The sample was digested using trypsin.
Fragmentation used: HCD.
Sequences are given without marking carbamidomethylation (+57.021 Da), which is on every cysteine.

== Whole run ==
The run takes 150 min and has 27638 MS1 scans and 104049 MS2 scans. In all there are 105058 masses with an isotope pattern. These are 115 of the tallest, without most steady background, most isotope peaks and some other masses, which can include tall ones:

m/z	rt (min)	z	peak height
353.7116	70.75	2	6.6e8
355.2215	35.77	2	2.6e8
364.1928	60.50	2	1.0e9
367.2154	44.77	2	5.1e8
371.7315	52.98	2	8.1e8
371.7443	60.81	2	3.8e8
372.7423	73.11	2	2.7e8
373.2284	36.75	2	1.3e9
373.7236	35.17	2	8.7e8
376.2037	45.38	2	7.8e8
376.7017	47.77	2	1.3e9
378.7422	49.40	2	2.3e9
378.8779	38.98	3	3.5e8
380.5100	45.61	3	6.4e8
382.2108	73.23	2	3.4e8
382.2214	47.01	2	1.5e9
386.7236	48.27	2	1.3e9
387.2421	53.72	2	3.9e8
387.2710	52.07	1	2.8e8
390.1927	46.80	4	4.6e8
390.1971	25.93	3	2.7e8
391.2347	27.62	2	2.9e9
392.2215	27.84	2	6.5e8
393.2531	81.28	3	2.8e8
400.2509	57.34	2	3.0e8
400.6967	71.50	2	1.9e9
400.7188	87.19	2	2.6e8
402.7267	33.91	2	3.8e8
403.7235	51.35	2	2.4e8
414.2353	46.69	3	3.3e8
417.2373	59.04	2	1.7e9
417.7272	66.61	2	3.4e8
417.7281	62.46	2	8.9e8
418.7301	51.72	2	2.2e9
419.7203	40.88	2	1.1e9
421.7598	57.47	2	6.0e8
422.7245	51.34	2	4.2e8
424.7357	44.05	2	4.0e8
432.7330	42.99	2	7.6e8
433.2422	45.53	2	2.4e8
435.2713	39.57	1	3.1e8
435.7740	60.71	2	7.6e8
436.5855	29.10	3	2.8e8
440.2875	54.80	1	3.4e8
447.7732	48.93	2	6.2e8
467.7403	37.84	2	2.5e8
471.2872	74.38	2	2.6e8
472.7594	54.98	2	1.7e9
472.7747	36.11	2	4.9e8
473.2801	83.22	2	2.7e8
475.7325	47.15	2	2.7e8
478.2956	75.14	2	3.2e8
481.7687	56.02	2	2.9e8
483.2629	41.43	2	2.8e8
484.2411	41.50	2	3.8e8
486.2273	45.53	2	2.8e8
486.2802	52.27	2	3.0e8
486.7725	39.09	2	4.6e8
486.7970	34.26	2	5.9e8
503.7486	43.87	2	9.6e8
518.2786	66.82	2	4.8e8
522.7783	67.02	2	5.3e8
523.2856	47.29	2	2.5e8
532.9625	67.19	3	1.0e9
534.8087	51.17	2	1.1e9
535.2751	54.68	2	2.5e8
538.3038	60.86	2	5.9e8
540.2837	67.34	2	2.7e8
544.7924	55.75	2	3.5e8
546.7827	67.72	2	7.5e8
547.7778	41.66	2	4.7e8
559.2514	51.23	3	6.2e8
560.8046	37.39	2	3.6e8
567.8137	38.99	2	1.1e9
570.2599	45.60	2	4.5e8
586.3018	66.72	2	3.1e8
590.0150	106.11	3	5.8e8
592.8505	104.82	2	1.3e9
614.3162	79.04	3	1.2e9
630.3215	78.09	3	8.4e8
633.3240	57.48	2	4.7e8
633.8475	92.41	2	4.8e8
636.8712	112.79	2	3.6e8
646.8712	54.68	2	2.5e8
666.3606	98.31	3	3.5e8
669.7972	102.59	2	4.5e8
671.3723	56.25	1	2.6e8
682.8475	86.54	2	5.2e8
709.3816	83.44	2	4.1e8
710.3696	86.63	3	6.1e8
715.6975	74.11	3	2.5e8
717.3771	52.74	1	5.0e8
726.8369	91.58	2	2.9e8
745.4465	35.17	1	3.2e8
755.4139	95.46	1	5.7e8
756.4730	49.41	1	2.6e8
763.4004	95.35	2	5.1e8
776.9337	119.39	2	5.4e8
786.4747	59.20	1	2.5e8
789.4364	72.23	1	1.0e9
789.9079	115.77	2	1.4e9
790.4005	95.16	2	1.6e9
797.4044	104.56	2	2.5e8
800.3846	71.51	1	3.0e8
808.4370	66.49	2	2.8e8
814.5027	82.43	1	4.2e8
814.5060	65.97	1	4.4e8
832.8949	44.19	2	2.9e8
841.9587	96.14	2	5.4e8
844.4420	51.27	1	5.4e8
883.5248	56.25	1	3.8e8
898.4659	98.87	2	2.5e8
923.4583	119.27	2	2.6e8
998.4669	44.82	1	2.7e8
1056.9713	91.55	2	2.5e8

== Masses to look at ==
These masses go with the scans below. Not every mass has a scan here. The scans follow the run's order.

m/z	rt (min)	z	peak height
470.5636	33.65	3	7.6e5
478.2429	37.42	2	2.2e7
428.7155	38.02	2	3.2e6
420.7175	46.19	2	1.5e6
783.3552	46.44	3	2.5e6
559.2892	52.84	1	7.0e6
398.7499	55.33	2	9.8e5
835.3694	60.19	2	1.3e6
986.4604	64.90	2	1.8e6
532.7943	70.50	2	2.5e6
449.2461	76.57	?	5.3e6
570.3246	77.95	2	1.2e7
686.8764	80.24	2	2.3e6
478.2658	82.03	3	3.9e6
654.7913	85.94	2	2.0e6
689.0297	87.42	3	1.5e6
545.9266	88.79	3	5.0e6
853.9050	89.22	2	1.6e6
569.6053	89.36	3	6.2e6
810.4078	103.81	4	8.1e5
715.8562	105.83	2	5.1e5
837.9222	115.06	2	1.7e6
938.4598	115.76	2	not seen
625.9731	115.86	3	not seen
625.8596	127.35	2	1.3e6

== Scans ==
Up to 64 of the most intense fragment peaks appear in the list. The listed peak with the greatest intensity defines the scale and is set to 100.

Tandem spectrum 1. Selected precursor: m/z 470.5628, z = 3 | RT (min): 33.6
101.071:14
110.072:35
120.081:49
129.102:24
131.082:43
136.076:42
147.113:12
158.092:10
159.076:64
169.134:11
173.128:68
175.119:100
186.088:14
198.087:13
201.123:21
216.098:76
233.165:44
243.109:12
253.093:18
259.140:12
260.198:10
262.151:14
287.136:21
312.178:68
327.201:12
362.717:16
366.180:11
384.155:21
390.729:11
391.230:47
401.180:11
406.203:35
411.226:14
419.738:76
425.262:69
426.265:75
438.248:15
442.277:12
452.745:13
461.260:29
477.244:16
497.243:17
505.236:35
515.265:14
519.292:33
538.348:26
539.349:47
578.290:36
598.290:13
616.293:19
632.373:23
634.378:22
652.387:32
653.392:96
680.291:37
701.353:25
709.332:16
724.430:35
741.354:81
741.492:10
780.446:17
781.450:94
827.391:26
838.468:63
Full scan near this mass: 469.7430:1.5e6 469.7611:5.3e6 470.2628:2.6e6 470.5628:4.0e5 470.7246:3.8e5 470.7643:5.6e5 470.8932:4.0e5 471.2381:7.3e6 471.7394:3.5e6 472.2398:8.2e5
ID: DHLTNQPVNESR
Estimated probability: 80%
Explained peaks: 175.119 y1 | 406.203 y7-H2O++ | 110.072 immonium H | 505.236 y4 | 701.353 y6 | 253.093 b2 | 709.332 b6 | 262.151 y2 | 101.071 immonium Q | 366.180 b3 | 158.092 y1-NH3

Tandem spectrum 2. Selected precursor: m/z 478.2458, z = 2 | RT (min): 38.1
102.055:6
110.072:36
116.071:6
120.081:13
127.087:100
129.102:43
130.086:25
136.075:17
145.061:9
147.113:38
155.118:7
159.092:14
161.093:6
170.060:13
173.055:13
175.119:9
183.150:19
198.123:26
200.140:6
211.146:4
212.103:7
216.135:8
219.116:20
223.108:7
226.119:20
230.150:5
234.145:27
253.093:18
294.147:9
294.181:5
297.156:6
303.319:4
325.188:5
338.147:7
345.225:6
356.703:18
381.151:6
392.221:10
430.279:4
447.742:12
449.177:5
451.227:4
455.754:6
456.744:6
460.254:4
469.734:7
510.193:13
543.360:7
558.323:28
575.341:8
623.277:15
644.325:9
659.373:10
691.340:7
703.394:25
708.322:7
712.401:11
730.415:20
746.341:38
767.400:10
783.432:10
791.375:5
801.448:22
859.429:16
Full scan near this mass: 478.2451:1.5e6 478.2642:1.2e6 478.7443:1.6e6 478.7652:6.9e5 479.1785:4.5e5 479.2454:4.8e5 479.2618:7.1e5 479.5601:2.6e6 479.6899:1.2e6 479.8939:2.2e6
ID: [Carbamyl]-EAHEIVSK
Estimated probability: 90%
Explained peaks: 129.102 y1-H2O | 147.113 y1 | 110.072 immonium H | 234.145 y2 | 130.086 y1-NH3 | 356.703 y6++ | 623.277 b5 | 173.055 b1 | 510.193 b4 | 712.401 y6 | 783.432 y7 | 392.221 y7++ | 145.061 a1 | 575.341 y5 | 216.135 y2-H2O | 469.734 prec-NH3++ | 338.147 int AHE | 381.151 b3 | 102.055 immonium E | 791.375 b7-H2O | 451.227 int AHEI

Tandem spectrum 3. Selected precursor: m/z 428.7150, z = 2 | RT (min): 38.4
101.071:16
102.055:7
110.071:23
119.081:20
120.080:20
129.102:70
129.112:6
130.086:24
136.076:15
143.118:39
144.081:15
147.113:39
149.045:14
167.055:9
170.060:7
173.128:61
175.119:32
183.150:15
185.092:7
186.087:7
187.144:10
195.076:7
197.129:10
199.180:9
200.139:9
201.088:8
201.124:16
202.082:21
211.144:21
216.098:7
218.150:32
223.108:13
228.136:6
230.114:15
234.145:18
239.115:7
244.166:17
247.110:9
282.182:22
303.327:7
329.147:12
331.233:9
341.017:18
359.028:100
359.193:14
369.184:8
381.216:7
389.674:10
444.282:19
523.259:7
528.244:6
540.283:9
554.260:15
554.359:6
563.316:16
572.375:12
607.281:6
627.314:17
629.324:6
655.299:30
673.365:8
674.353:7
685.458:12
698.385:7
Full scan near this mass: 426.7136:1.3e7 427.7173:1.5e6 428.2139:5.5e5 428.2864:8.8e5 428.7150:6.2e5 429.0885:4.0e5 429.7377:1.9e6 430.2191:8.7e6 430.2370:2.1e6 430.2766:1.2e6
ID: TQVM[Oxidation]FSK
Estimated probability: 90%
Explained peaks: 129.102 y1-H2O | 147.113 y1 | 130.086 y1-NH3 | 120.080 immonium F | 234.145 y2 | 627.314 y5 | 563.316 y5-CH4SO | 101.071 immonium Q | 230.114 b2 | 369.184 y6-H2O++ | 381.216 y3 | 528.244 y4

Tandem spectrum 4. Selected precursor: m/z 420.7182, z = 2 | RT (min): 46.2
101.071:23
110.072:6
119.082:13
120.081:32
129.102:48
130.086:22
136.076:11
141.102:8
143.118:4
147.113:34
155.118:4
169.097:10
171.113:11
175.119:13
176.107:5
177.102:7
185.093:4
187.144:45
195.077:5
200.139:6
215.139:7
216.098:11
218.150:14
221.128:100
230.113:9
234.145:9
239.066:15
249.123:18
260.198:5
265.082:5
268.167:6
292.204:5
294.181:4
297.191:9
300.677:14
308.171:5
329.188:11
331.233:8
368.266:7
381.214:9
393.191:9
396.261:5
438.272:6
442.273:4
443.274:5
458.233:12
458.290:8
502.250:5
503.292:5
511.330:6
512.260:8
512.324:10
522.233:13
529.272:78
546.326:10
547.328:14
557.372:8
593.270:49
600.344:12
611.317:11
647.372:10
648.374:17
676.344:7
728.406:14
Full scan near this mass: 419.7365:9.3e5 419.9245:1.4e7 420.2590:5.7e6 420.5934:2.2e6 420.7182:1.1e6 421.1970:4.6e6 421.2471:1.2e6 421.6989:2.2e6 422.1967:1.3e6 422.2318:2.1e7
Relative to scan 3, the neutral mass is about 15.99 Da lighter. Shared peaks include that scan's b2, y1, y2 and y3. Shifted by that mass: scan 3's y4 to 512.260, y5 to 611.317.
ID: TQVMFSK
Estimated probability: 98%
Explained peaks: 129.102 y1-H2O | 147.113 y1 | 120.081 immonium F | 101.071 immonium Q | 130.086 y1-NH3 | 329.188 b3 | 611.317 y5 | 230.113 b2 | 381.214 y3 | 234.145 y2 | 512.260 y4

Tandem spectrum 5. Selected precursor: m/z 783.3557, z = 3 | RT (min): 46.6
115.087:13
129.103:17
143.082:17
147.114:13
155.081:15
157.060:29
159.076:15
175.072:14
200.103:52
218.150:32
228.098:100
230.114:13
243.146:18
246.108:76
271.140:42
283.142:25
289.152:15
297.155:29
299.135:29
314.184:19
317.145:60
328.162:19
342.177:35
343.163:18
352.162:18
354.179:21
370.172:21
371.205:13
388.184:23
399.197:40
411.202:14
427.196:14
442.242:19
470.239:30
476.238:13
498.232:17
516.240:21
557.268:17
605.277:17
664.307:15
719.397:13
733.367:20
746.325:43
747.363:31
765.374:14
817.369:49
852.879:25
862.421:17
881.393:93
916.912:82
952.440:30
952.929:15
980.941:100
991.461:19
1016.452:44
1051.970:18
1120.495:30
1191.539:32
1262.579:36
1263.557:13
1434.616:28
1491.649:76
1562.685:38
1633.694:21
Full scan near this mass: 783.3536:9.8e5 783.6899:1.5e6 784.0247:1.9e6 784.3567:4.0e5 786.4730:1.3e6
ID: SSAAAGAAGAAAGGDAAEEEKEEEAK
Estimated probability: 99%
Explained peaks: 228.098 b3-H2O | 980.941 y21++ | 881.393 y18++ | 916.912 y19++ | 1491.649 y14 | 246.108 b3 | 317.145 b4 | 200.103 int AAG | 817.369 y16++ | 1016.452 y22++ | 746.325 y14++ | 271.140 int AAAG | 1562.685 y15 | 1262.579 y11 | 218.150 y2 | 1191.539 y10 | 1120.495 y9 | 952.440 y20++ | 299.135 b4-H2O | 157.060 b2-H2O | 1434.616 y13 | 852.879 y17++ | 388.184 b5 | 370.172 b5-H2O | 516.240 b7 | 1633.694 y16 | 733.367 y6 | 991.461 y8 | 1051.970 y23++ | 129.103 y1-H2O | 605.277 y5 | 498.232 b7-H2O | 143.082 int AA | 862.421 y7 | 289.152 a4 | 159.076 int SA | 175.072 b2 | 427.196 b6-H2O | 147.114 y1 | 230.114 int SAA | 115.087 int AA-CO | 476.238 y4

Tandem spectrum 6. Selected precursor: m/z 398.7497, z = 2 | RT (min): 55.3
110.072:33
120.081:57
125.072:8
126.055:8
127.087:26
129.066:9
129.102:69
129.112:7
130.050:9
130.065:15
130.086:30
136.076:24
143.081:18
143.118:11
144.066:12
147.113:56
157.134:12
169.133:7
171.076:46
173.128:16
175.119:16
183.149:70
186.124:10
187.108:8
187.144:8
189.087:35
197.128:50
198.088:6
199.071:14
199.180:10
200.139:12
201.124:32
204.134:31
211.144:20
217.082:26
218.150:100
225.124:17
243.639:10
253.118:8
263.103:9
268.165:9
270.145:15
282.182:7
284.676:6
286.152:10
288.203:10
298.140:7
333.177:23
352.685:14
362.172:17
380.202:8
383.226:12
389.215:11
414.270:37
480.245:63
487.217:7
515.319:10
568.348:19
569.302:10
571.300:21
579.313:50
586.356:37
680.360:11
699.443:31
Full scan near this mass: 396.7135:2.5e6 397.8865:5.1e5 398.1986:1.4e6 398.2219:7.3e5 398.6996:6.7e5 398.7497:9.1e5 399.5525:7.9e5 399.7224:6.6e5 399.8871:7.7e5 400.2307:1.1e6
ID: PLATPIGK
Estimated probability: 99%
Explained peaks: 183.149 a2 | 129.102 y1-H2O | 147.113 y1 | 414.270 y4 | 586.356 y6 | 699.443 y7 | 204.134 y2 | 130.086 y1-NH3 | 211.144 b2 | 568.348 y6-H2O | 270.145 int ATP | 383.226 b4 | 515.319 y5 | 186.124 y2-H2O | 268.165 int PIG | 187.108 y2-NH3 | 282.182 b3 | 284.676 y6-H2O++

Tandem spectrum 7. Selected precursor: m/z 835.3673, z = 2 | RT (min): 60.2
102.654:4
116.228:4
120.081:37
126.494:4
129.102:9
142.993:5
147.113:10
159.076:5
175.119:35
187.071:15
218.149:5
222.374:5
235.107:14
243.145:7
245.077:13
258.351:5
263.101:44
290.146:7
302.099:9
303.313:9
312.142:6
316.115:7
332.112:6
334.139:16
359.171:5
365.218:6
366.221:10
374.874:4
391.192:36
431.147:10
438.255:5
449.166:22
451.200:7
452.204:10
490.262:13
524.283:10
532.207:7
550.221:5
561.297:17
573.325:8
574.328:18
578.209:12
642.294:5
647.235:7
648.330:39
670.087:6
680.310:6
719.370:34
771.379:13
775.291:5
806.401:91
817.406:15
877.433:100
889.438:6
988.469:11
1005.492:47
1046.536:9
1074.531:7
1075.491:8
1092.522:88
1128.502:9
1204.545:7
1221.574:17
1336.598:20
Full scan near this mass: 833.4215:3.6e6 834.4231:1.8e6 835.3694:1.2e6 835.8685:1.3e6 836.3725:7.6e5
ID: FDADESQASASAVTDR
Estimated probability: 99%
Explained peaks: 877.433 y9 | 806.401 y8 | 1092.522 y11 | 1005.492 y10 | 263.101 b2 | 648.330 y6 | 120.081 immonium F | 391.192 y3 | 175.119 y1 | 719.370 y7 | 449.166 b4 | 1336.598 y13 | 1221.574 y12 | 561.297 y5 | 334.139 b3 | 187.071 int DA | 235.107 a2 | 245.077 int DE | 490.262 y4 | 578.209 b5 | 988.469 y10-NH3 | 302.099 int DAD | 1075.491 y11-NH3 | 316.115 int ADE | 647.235 b6-H2O | 1204.545 y12-NH3 | 290.146 y2 | 775.291 b7-H2O | 159.076 int AS

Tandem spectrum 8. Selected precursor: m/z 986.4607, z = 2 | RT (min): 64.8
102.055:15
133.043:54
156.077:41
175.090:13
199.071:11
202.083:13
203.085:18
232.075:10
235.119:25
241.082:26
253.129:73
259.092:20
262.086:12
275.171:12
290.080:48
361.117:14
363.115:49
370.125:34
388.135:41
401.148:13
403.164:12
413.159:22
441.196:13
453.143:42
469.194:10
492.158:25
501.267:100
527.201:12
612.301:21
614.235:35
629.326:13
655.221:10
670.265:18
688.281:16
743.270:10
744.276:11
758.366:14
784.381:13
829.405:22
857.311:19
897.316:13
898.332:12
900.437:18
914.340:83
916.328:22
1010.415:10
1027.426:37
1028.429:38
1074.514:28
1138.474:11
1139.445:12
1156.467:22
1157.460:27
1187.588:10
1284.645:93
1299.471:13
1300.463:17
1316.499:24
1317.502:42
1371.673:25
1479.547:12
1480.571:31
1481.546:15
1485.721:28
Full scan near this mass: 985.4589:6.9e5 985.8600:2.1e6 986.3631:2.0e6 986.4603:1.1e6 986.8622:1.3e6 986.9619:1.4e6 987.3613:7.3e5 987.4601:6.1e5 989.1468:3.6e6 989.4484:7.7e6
ID: EEEVNSPLSSAAEQPEQK
Estimated probability: 99%
Explained peaks: 501.267 y4 | 1284.645 y12 | 388.135 b3 | 370.125 b3-H2O | 1074.514 y10 | 1485.721 y14 | 241.082 b2-H2O | 1371.673 y13 | 829.405 y7 | 612.301 y5-NH3 | 259.092 b2 | 900.437 y8 | 670.265 b6-H2O | 688.281 b6 | 102.055 a1 | 758.366 y6 | 784.381 y15-NH3++ | 629.326 y5 | 275.171 y2 | 469.194 b4-H2O | 1187.588 y11

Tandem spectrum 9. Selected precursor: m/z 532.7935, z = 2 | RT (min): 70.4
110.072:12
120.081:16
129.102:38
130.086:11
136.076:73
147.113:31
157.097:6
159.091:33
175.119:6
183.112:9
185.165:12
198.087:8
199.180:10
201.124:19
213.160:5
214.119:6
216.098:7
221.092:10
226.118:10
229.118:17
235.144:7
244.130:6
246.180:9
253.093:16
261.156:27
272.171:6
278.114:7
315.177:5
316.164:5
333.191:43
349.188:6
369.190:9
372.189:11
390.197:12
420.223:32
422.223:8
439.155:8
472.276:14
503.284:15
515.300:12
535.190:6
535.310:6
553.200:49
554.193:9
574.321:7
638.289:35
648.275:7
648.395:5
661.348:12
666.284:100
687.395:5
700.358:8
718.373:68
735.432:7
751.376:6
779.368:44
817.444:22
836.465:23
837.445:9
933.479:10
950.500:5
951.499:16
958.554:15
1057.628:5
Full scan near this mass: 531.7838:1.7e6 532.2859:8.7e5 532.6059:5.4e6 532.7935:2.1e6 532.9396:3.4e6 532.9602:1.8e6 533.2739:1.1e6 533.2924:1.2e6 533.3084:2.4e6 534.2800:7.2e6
ID: IDTSLLTSSK
Estimated probability: 90%
Explained peaks: 129.102 y1-H2O | 147.113 y1 | 836.465 y8 | 201.124 a2 | 229.118 b2 | 951.499 y9 | 130.086 y1-NH3 | 933.479 y9-H2O | 422.223 y4 | 735.432 y7 | 535.310 y5 | 648.395 y6
Likely interfering peptide: DHGEGGIIVGSALENK/3 at m/z 532.61, with 253.093 b2 | 261.156 y2 | 390.197 y3 | 439.155 b4 | 503.284 y4 | 553.200 b6 | 574.321 y5 | 661.348 y6 | 666.284 b7 | 718.373 y7 | 779.368 b8 | 817.444 y8

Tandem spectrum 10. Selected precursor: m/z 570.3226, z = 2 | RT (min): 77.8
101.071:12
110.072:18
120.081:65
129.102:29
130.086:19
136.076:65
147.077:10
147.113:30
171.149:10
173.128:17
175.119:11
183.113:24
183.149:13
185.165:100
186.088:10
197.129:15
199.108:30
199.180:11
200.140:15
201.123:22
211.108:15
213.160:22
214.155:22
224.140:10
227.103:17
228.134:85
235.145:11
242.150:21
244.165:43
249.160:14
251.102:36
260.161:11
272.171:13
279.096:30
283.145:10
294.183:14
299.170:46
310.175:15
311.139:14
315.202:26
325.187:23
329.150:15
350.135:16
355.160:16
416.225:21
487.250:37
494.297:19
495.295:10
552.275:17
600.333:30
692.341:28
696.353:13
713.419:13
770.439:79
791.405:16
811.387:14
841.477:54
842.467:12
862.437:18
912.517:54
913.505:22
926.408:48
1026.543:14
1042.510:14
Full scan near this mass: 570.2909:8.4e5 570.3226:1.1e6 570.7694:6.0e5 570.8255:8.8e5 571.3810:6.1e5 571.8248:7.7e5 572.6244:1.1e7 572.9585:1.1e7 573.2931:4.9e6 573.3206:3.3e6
ID: LNAAGLIGDAPK
Estimated probability: 99%
Explained peaks: 228.134 b2 | 770.439 y8 | 912.517 y10 | 841.477 y9 | 299.170 b3 | 244.165 y2 | 487.250 y5 | 147.113 y1 | 600.333 y6 | 129.102 y1-H2O | 315.202 y3 | 242.150 int AGL | 130.086 y1-NH3 | 200.140 a2 | 211.108 b2-NH3 | 713.419 y7

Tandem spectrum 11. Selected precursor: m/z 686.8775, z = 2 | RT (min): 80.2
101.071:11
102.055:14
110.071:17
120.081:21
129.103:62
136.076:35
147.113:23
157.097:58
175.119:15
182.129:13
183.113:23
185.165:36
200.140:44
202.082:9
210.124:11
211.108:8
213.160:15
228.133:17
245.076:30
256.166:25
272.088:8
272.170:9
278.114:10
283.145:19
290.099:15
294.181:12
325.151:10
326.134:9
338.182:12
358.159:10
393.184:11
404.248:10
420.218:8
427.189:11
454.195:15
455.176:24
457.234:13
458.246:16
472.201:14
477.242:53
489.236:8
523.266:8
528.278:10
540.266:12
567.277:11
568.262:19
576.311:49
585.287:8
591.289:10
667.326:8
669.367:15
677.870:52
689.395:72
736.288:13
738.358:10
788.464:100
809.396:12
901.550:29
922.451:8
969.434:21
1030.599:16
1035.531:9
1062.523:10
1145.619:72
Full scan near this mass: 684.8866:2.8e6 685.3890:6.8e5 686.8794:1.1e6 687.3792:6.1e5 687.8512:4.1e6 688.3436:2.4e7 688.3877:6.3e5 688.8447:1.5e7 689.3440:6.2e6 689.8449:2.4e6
ID: QVDEIVLVGGSTR
Estimated probability: 99%
Explained peaks: 788.464 y8 | 1145.619 y11 | 689.395 y7 | 129.103 int VG-CO | 157.097 int VG | 477.242 y5 | 677.870 prec-H2O++ | 576.311 y6 | 200.140 a2 | 185.165 int IV-CO | 245.076 int DE | 901.550 y9 | 455.176 b4-NH3 | 568.262 b5-NH3 | 228.133 b2 | 1030.599 y10 | 175.119 y1 | 213.160 int IV | 454.195 b4-H2O | 472.201 b4 | 102.055 immonium E | 567.277 b5-H2O | 101.071 a1 | 210.124 b2-H2O | 325.151 b3-H2O | 358.159 int DEI | 326.134 b3-NH3 | 202.082 int GGS | 667.326 b6-NH3 | 420.218 y4 | 211.108 b2-NH3 | 585.287 b5

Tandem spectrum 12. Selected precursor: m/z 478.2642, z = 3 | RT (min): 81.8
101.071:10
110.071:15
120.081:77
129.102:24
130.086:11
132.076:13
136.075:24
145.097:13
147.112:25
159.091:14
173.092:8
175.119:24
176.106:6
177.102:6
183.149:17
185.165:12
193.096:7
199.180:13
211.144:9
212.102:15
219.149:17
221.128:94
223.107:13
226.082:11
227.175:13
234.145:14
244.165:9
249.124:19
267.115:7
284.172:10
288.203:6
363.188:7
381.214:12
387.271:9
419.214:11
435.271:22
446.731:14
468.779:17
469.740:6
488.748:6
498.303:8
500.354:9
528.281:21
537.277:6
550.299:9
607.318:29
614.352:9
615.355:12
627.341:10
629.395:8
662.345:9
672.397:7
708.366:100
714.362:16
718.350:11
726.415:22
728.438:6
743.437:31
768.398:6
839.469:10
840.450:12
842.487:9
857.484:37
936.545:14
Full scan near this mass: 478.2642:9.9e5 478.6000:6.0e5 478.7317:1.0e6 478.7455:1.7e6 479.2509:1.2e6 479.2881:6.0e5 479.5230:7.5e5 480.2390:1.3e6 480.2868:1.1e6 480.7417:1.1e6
ID: VFSYPIVETIHK
Estimated probability: 90%
Explained peaks: 120.081 immonium F | 147.112 y1 | 129.102 y1-H2O | 136.075 immonium Y | 726.415 y6 | 468.779 y8++ | 219.149 a2 | 110.071 immonium H | 936.545 y8 | 130.086 y1-NH3 | 627.341 y5 | 284.172 y2 | 498.303 y4

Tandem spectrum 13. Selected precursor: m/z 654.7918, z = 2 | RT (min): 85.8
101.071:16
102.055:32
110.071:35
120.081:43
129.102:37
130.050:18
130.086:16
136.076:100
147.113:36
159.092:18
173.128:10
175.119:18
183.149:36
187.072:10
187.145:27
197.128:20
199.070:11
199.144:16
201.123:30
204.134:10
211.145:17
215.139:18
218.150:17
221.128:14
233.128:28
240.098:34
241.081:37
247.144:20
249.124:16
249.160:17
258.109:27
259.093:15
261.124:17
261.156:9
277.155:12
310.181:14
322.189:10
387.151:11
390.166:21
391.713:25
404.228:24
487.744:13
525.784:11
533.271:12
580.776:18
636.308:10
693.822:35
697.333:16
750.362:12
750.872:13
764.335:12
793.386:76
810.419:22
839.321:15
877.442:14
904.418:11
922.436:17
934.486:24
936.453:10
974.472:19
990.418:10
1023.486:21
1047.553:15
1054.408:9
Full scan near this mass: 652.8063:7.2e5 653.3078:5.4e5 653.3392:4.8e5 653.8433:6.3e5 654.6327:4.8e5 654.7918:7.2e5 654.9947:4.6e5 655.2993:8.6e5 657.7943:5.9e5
ID: [Acetyl]-SEQEPYEWAK
Estimated probability: 99%
Explained peaks: 136.076 immonium Y | 793.386 y6 | 241.081 b2-H2O | 129.102 y1-H2O | 147.113 y1 | 102.055 a1 | 201.123 y2-NH3 | 404.228 y3 | 390.166 int EPY | 159.092 immonium W | 130.050 b1 | 922.436 y7 | 218.150 y2 | 130.086 y1-NH3 | 101.071 immonium Q | 259.093 b2 | 533.271 y4 | 904.418 y7-H2O | 387.151 b3

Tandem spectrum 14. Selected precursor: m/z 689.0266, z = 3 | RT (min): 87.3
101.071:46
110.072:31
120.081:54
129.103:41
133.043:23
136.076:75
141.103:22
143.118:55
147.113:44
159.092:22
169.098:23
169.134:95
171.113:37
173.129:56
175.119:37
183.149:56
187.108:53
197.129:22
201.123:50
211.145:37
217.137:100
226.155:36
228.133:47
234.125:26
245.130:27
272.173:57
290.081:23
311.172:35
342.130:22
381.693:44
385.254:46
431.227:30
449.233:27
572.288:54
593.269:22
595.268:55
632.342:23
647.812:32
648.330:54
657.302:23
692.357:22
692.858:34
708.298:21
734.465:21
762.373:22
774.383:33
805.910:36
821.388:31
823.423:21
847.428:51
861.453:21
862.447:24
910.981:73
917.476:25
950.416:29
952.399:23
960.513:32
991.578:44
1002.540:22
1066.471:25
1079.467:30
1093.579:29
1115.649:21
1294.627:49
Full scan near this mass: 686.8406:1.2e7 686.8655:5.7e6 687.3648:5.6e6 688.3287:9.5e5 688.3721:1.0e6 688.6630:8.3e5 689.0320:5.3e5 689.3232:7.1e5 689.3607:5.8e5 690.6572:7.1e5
ID: IMPIIEGHDVLAQAQSGTGK
Estimated probability: 90%
Explained peaks: 217.137 a2 | 910.981 y18++ | 648.330 y7 | 187.108 y2-NH3 | 847.428 y9 | 1294.627 y13-NH3 | 101.071 immonium Q | 147.113 y1 | 129.103 y1-H2O | 805.910 y16++ | 647.812 y13-NH3++ | 960.513 y10 | 110.072 immonium H | 431.227 y5-H2O | 245.130 b2 | 449.233 y5 | 862.447 y17++

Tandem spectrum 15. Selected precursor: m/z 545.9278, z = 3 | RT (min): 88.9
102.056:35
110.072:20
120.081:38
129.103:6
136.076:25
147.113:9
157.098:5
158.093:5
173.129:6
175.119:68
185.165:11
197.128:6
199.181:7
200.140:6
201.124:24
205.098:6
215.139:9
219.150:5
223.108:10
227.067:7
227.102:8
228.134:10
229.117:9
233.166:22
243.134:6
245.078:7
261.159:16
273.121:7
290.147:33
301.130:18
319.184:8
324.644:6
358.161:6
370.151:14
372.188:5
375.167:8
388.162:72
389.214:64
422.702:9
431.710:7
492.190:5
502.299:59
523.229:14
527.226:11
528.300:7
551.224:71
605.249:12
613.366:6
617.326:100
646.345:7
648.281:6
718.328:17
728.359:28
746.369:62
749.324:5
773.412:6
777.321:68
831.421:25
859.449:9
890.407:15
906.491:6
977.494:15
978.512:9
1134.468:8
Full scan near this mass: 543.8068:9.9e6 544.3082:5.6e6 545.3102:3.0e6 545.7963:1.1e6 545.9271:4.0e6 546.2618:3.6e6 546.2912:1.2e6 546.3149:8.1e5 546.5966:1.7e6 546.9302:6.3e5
ID: SYHYPEIEDLVDR
Estimated probability: 99%
Explained peaks: 617.326 y5 | 388.162 b3 | 551.224 b4 | 175.119 y1 | 777.321 b6 | 389.214 y3 | 746.369 y6 | 502.299 y4 | 102.056 immonium E | 290.147 y2 | 728.359 y6-H2O | 136.076 immonium Y | 201.124 int DL-CO | 110.072 immonium H | 301.130 int YH | 890.407 b7 | 523.229 a4 | 370.151 b3-H2O | 527.226 int HYPE | 223.108 a2 | 215.139 int EI-CO | 859.449 y7 | 229.117 int DL | 227.102 int PE | 1134.468 b9 | 273.121 y2-NH3 | 227.067 int ED-H2O | 245.078 int ED | 358.161 int IED | 243.134 int EI | 648.281 b5 | 324.644 b5++ | 749.324 a6 | 158.093 y1-NH3 | 372.188 y3-NH3

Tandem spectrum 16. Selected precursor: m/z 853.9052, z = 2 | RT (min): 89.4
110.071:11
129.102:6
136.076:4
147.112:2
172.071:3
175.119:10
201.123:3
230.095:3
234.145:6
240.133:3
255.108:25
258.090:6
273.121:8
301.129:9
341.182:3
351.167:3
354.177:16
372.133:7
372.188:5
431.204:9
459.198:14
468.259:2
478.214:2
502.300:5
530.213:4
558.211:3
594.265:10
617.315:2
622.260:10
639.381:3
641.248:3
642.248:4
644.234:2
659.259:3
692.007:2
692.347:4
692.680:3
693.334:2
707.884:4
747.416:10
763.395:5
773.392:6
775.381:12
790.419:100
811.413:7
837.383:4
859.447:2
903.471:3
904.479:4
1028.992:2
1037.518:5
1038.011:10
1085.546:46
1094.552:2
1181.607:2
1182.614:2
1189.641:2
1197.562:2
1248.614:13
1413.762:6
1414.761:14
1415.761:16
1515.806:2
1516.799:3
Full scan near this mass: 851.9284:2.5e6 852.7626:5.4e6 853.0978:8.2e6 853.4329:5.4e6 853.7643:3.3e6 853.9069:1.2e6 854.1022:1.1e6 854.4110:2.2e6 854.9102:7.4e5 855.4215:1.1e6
Relative to scan 15, the neutral mass is about 71.03 Da heavier. Shared peaks include that scan's y1, y4, y5 and y7. Moved by the same mass: scan 15's b3 to 459.198 (b4 here), b4 to 622.260 (b5 here).
ID: ASYHYPEIEDLVDR
Estimated probability: 99%
Explained peaks: 1085.546 y9 | 459.198 b4 | 1248.614 y10 | 110.071 immonium H | 622.260 b5 | 175.119 y1 | 594.265 b10-H2O++ | 431.204 a4 | 273.121 y2-NH3 | 372.188 y3-NH3 | 502.300 y4 | 136.076 immonium Y | 859.447 y7 | 693.334 y11++ | 617.315 y5

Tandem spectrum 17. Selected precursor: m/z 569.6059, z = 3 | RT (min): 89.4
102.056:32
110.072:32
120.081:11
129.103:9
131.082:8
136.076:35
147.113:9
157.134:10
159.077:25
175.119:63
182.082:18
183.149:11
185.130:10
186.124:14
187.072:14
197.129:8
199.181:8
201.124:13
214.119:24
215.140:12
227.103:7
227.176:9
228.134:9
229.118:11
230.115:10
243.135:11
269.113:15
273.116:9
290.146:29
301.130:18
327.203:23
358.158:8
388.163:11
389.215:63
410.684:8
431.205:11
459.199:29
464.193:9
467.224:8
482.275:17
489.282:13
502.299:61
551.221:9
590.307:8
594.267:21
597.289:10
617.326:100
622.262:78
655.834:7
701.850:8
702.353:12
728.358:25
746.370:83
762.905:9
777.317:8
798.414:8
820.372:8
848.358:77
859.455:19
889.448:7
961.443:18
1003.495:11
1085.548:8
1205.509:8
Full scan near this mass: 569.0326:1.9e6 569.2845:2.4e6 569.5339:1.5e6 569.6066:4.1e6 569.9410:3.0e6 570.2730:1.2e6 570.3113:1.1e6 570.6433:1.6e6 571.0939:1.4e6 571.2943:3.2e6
The same neutral mass as scan 16, at another charge and at about the same time. Shared peaks include that scan's b4, b5, y1, y4, y5, y7 and y9.
ID: ASYHYPEIEDLVDR
Estimated probability: 99%
Explained peaks: 617.326 y5 | 746.370 y6 | 622.262 b5 | 848.358 b7 | 175.119 y1 | 389.215 y3 | 502.299 y4 | 136.076 immonium Y | 102.056 immonium E | 110.072 immonium H | 459.199 b4 | 290.146 y2 | 728.358 y6-H2O | 159.077 b2 | 594.267 a5 | 859.455 y7 | 301.130 int YH | 961.443 b8 | 201.124 int DL-CO | 215.140 int EI-CO | 229.118 int DL | 431.205 a4 | 243.135 int EI | 388.163 int SYH | 464.193 int YHY | 273.116 y2-NH3 | 131.082 a2 | 1085.548 y9 | 1205.509 b10 | 227.103 int PE

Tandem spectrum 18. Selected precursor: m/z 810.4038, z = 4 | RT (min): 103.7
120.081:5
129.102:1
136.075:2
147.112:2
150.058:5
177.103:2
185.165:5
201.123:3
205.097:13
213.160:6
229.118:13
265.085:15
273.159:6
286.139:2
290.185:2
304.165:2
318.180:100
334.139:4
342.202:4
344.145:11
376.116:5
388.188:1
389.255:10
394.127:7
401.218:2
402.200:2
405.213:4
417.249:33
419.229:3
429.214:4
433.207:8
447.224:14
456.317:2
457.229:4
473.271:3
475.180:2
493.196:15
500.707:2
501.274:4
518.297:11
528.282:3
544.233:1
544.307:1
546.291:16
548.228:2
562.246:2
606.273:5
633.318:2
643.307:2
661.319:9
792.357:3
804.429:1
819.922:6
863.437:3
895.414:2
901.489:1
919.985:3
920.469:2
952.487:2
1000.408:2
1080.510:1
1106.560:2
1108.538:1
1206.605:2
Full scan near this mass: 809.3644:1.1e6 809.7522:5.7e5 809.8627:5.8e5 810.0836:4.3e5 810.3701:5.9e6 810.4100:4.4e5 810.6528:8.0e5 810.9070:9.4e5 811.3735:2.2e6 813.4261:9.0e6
ID: EHAFQGTNDLSTVLSPSTFTDEGGYKPVLK
Estimated probability: 60%
Explained peaks: 819.922 y15++ | 120.081 immonium F | 863.437 y16++ | 919.985 y17++ | 136.075 immonium Y | 1000.408 b9 | 456.317 y4 | 500.707 b9++ | 147.112 y1 | 129.102 y1-H2O

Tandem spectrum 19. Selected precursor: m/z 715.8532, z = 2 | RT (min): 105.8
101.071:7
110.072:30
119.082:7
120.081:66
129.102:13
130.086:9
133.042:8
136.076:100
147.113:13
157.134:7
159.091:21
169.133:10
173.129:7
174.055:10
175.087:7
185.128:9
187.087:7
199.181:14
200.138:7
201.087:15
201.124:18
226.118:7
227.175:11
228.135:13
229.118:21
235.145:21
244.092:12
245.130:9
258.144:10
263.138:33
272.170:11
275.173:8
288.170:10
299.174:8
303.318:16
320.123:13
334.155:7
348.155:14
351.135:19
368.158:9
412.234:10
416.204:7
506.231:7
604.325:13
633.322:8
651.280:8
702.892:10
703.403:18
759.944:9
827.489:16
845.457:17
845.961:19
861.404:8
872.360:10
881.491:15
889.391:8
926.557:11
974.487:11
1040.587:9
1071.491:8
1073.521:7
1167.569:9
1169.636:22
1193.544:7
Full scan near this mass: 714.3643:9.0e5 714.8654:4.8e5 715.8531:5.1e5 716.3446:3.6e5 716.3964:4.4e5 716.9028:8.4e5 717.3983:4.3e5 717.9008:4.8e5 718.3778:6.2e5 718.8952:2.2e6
ID: not identified

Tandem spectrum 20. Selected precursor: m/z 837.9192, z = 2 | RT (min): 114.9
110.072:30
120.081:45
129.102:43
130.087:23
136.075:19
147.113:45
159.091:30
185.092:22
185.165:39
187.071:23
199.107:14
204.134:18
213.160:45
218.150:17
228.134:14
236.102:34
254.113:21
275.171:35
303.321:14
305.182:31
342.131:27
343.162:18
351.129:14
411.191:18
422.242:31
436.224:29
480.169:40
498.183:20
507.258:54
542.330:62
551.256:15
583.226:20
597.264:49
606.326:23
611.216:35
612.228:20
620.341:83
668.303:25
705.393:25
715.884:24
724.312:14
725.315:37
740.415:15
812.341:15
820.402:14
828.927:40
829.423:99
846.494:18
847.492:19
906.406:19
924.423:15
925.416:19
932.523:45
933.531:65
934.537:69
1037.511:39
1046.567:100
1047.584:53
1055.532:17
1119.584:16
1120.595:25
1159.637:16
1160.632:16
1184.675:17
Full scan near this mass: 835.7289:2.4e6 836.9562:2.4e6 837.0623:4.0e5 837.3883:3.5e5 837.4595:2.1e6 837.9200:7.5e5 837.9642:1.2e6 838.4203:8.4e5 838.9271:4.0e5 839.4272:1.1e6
ID: [Acetyl]-SDPSSINGGIVVAMTGK
Estimated probability: 99%
Explained peaks: 1046.567 y11 | 829.423 prec-NH3++ | 507.258 y5 | 932.523 y10 | 147.113 y1 | 129.102 y1-H2O | 828.927 prec-H2O++ | 725.315 b7-H2O | 305.182 y3 | 436.224 y4 | 342.131 b3 | 705.393 y7 | 715.884 y15++ | 130.087 y1-NH3 | 606.326 y6 | 498.183 b5-H2O | 204.134 y2 | 1160.632 y12 13C | 1159.637 y12 | 228.134 int GGI

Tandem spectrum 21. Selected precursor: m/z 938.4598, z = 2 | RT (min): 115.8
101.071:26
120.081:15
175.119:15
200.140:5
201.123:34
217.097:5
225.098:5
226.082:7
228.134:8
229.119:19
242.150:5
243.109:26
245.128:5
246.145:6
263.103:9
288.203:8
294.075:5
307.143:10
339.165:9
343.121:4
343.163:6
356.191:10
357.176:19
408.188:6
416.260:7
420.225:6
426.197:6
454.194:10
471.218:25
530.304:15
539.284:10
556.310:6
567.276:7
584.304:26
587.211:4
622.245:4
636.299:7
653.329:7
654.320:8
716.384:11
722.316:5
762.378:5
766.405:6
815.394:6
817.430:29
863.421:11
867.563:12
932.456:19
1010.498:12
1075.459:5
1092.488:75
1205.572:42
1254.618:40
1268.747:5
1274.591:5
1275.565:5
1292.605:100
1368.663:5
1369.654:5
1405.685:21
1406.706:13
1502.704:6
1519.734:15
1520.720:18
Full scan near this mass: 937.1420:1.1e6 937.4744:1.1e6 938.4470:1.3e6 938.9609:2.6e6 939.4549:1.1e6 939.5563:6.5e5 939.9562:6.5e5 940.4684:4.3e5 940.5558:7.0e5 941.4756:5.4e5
ID: DLQNLSICDTWNQLR
Estimated probability: 99%
Explained peaks: 1292.605 y10 | 1092.488 y8 | 1205.572 y9 | 201.123 a2 | 817.430 y6 | 584.304 b5 | 243.109 int QN | 101.071 immonium Q | 471.218 b4 | 1405.685 y11 | 357.176 b3 | 229.119 b2 | 932.456 y7 | 175.119 y1 | 530.304 y4 | 1519.734 y12 | 716.384 y5 | 454.194 b4-NH3 | 356.191 int LQN | 339.165 b3-H2O | 228.134 int NL | 288.203 y2 | 416.260 y3 | 567.276 b5-NH3 | 653.329 b6-H2O | 815.394 y13-H2O++ | 766.405 b7-H2O | 1502.704 y12-NH3 | 556.310 a5 | 1274.591 y10-H2O | 1075.459 y8-NH3 | 200.140 int NL-CO | 1275.565 y10-NH3 | 242.150 int LQ

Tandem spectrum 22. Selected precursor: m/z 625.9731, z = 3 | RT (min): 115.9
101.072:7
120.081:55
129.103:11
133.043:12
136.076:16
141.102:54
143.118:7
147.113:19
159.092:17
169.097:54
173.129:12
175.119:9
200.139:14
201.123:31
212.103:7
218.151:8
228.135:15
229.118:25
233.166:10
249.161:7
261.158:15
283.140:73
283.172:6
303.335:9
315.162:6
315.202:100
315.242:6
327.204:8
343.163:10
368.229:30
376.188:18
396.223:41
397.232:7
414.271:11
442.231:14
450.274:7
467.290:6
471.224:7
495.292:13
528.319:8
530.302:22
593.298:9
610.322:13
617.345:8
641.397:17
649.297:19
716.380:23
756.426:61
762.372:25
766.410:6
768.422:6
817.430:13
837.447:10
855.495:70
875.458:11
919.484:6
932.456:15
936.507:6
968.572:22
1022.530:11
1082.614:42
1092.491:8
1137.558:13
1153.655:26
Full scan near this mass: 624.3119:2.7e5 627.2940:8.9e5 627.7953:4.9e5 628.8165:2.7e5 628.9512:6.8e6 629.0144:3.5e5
Same neutral mass as scan 21, in a different charge state and at about the same time. Recurring here: scan 21's b2, b4, y1, y4, y5, y6, y7 and y8.
ID: DLQNLSICDTWNQLR
Estimated probability: 90%
Explained peaks: 201.123 a2 | 229.118 b2 | 716.380 y5 | 530.302 y4 | 159.092 immonium W | 932.456 y7 | 817.430 y6 | 133.043 immonium C(cam) | 175.119 y1 | 1092.491 y8 | 471.224 b4 | 101.072 immonium Q | 766.410 b7-H2O

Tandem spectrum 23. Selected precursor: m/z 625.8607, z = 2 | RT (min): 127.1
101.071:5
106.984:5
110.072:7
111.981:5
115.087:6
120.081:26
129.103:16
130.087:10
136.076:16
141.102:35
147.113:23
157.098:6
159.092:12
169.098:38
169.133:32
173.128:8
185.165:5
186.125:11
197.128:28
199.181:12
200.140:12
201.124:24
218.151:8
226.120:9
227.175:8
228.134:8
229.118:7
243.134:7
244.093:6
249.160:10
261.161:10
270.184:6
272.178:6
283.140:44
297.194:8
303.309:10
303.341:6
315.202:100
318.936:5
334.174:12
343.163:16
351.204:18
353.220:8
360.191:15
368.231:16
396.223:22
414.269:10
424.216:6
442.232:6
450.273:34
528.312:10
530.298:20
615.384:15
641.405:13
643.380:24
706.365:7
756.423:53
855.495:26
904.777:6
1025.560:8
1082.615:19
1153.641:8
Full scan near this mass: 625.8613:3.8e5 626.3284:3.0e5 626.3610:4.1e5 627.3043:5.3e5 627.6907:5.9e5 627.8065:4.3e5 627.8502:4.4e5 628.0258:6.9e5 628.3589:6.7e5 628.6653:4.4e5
ID: unassigned

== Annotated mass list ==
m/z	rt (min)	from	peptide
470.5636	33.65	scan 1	DHLTNQPVNESR (uncertain)
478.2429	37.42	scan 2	[Carbamyl]-EAHEIVSK
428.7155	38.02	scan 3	TQVM[Oxidation]FSK
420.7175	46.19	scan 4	TQVMFSK
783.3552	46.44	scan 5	SSAAAGAAGAAAGGDAAEEEKEEEAK
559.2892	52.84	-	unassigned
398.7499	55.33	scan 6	PLATPIGK
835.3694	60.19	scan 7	FDADESQASASAVTDR
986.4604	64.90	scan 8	EEEVNSPLSSAAEQPEQK
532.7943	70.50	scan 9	IDTSLLTSSK
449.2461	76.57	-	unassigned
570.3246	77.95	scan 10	LNAAGLIGDAPK
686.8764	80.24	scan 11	QVDEIVLVGGSTR
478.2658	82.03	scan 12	VFSYPIVETIHK
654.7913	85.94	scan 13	[Acetyl]-SEQEPYEWAK
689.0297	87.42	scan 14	IMPIIEGHDVLAQAQSGTGK
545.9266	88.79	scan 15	SYHYPEIEDLVDR
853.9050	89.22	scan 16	ASYHYPEIEDLVDR
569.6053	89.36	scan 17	ASYHYPEIEDLVDR
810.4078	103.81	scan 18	EHAFQGTNDLSTVLSPSTFTDEGGYKPVLK (uncertain)
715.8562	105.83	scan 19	unassigned
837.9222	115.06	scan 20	[Acetyl]-SDPSSINGGIVVAMTGK
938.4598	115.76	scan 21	DLQNLSICDTWNQLR
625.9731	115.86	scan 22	DLQNLSICDTWNQLR
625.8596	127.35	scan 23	unassigned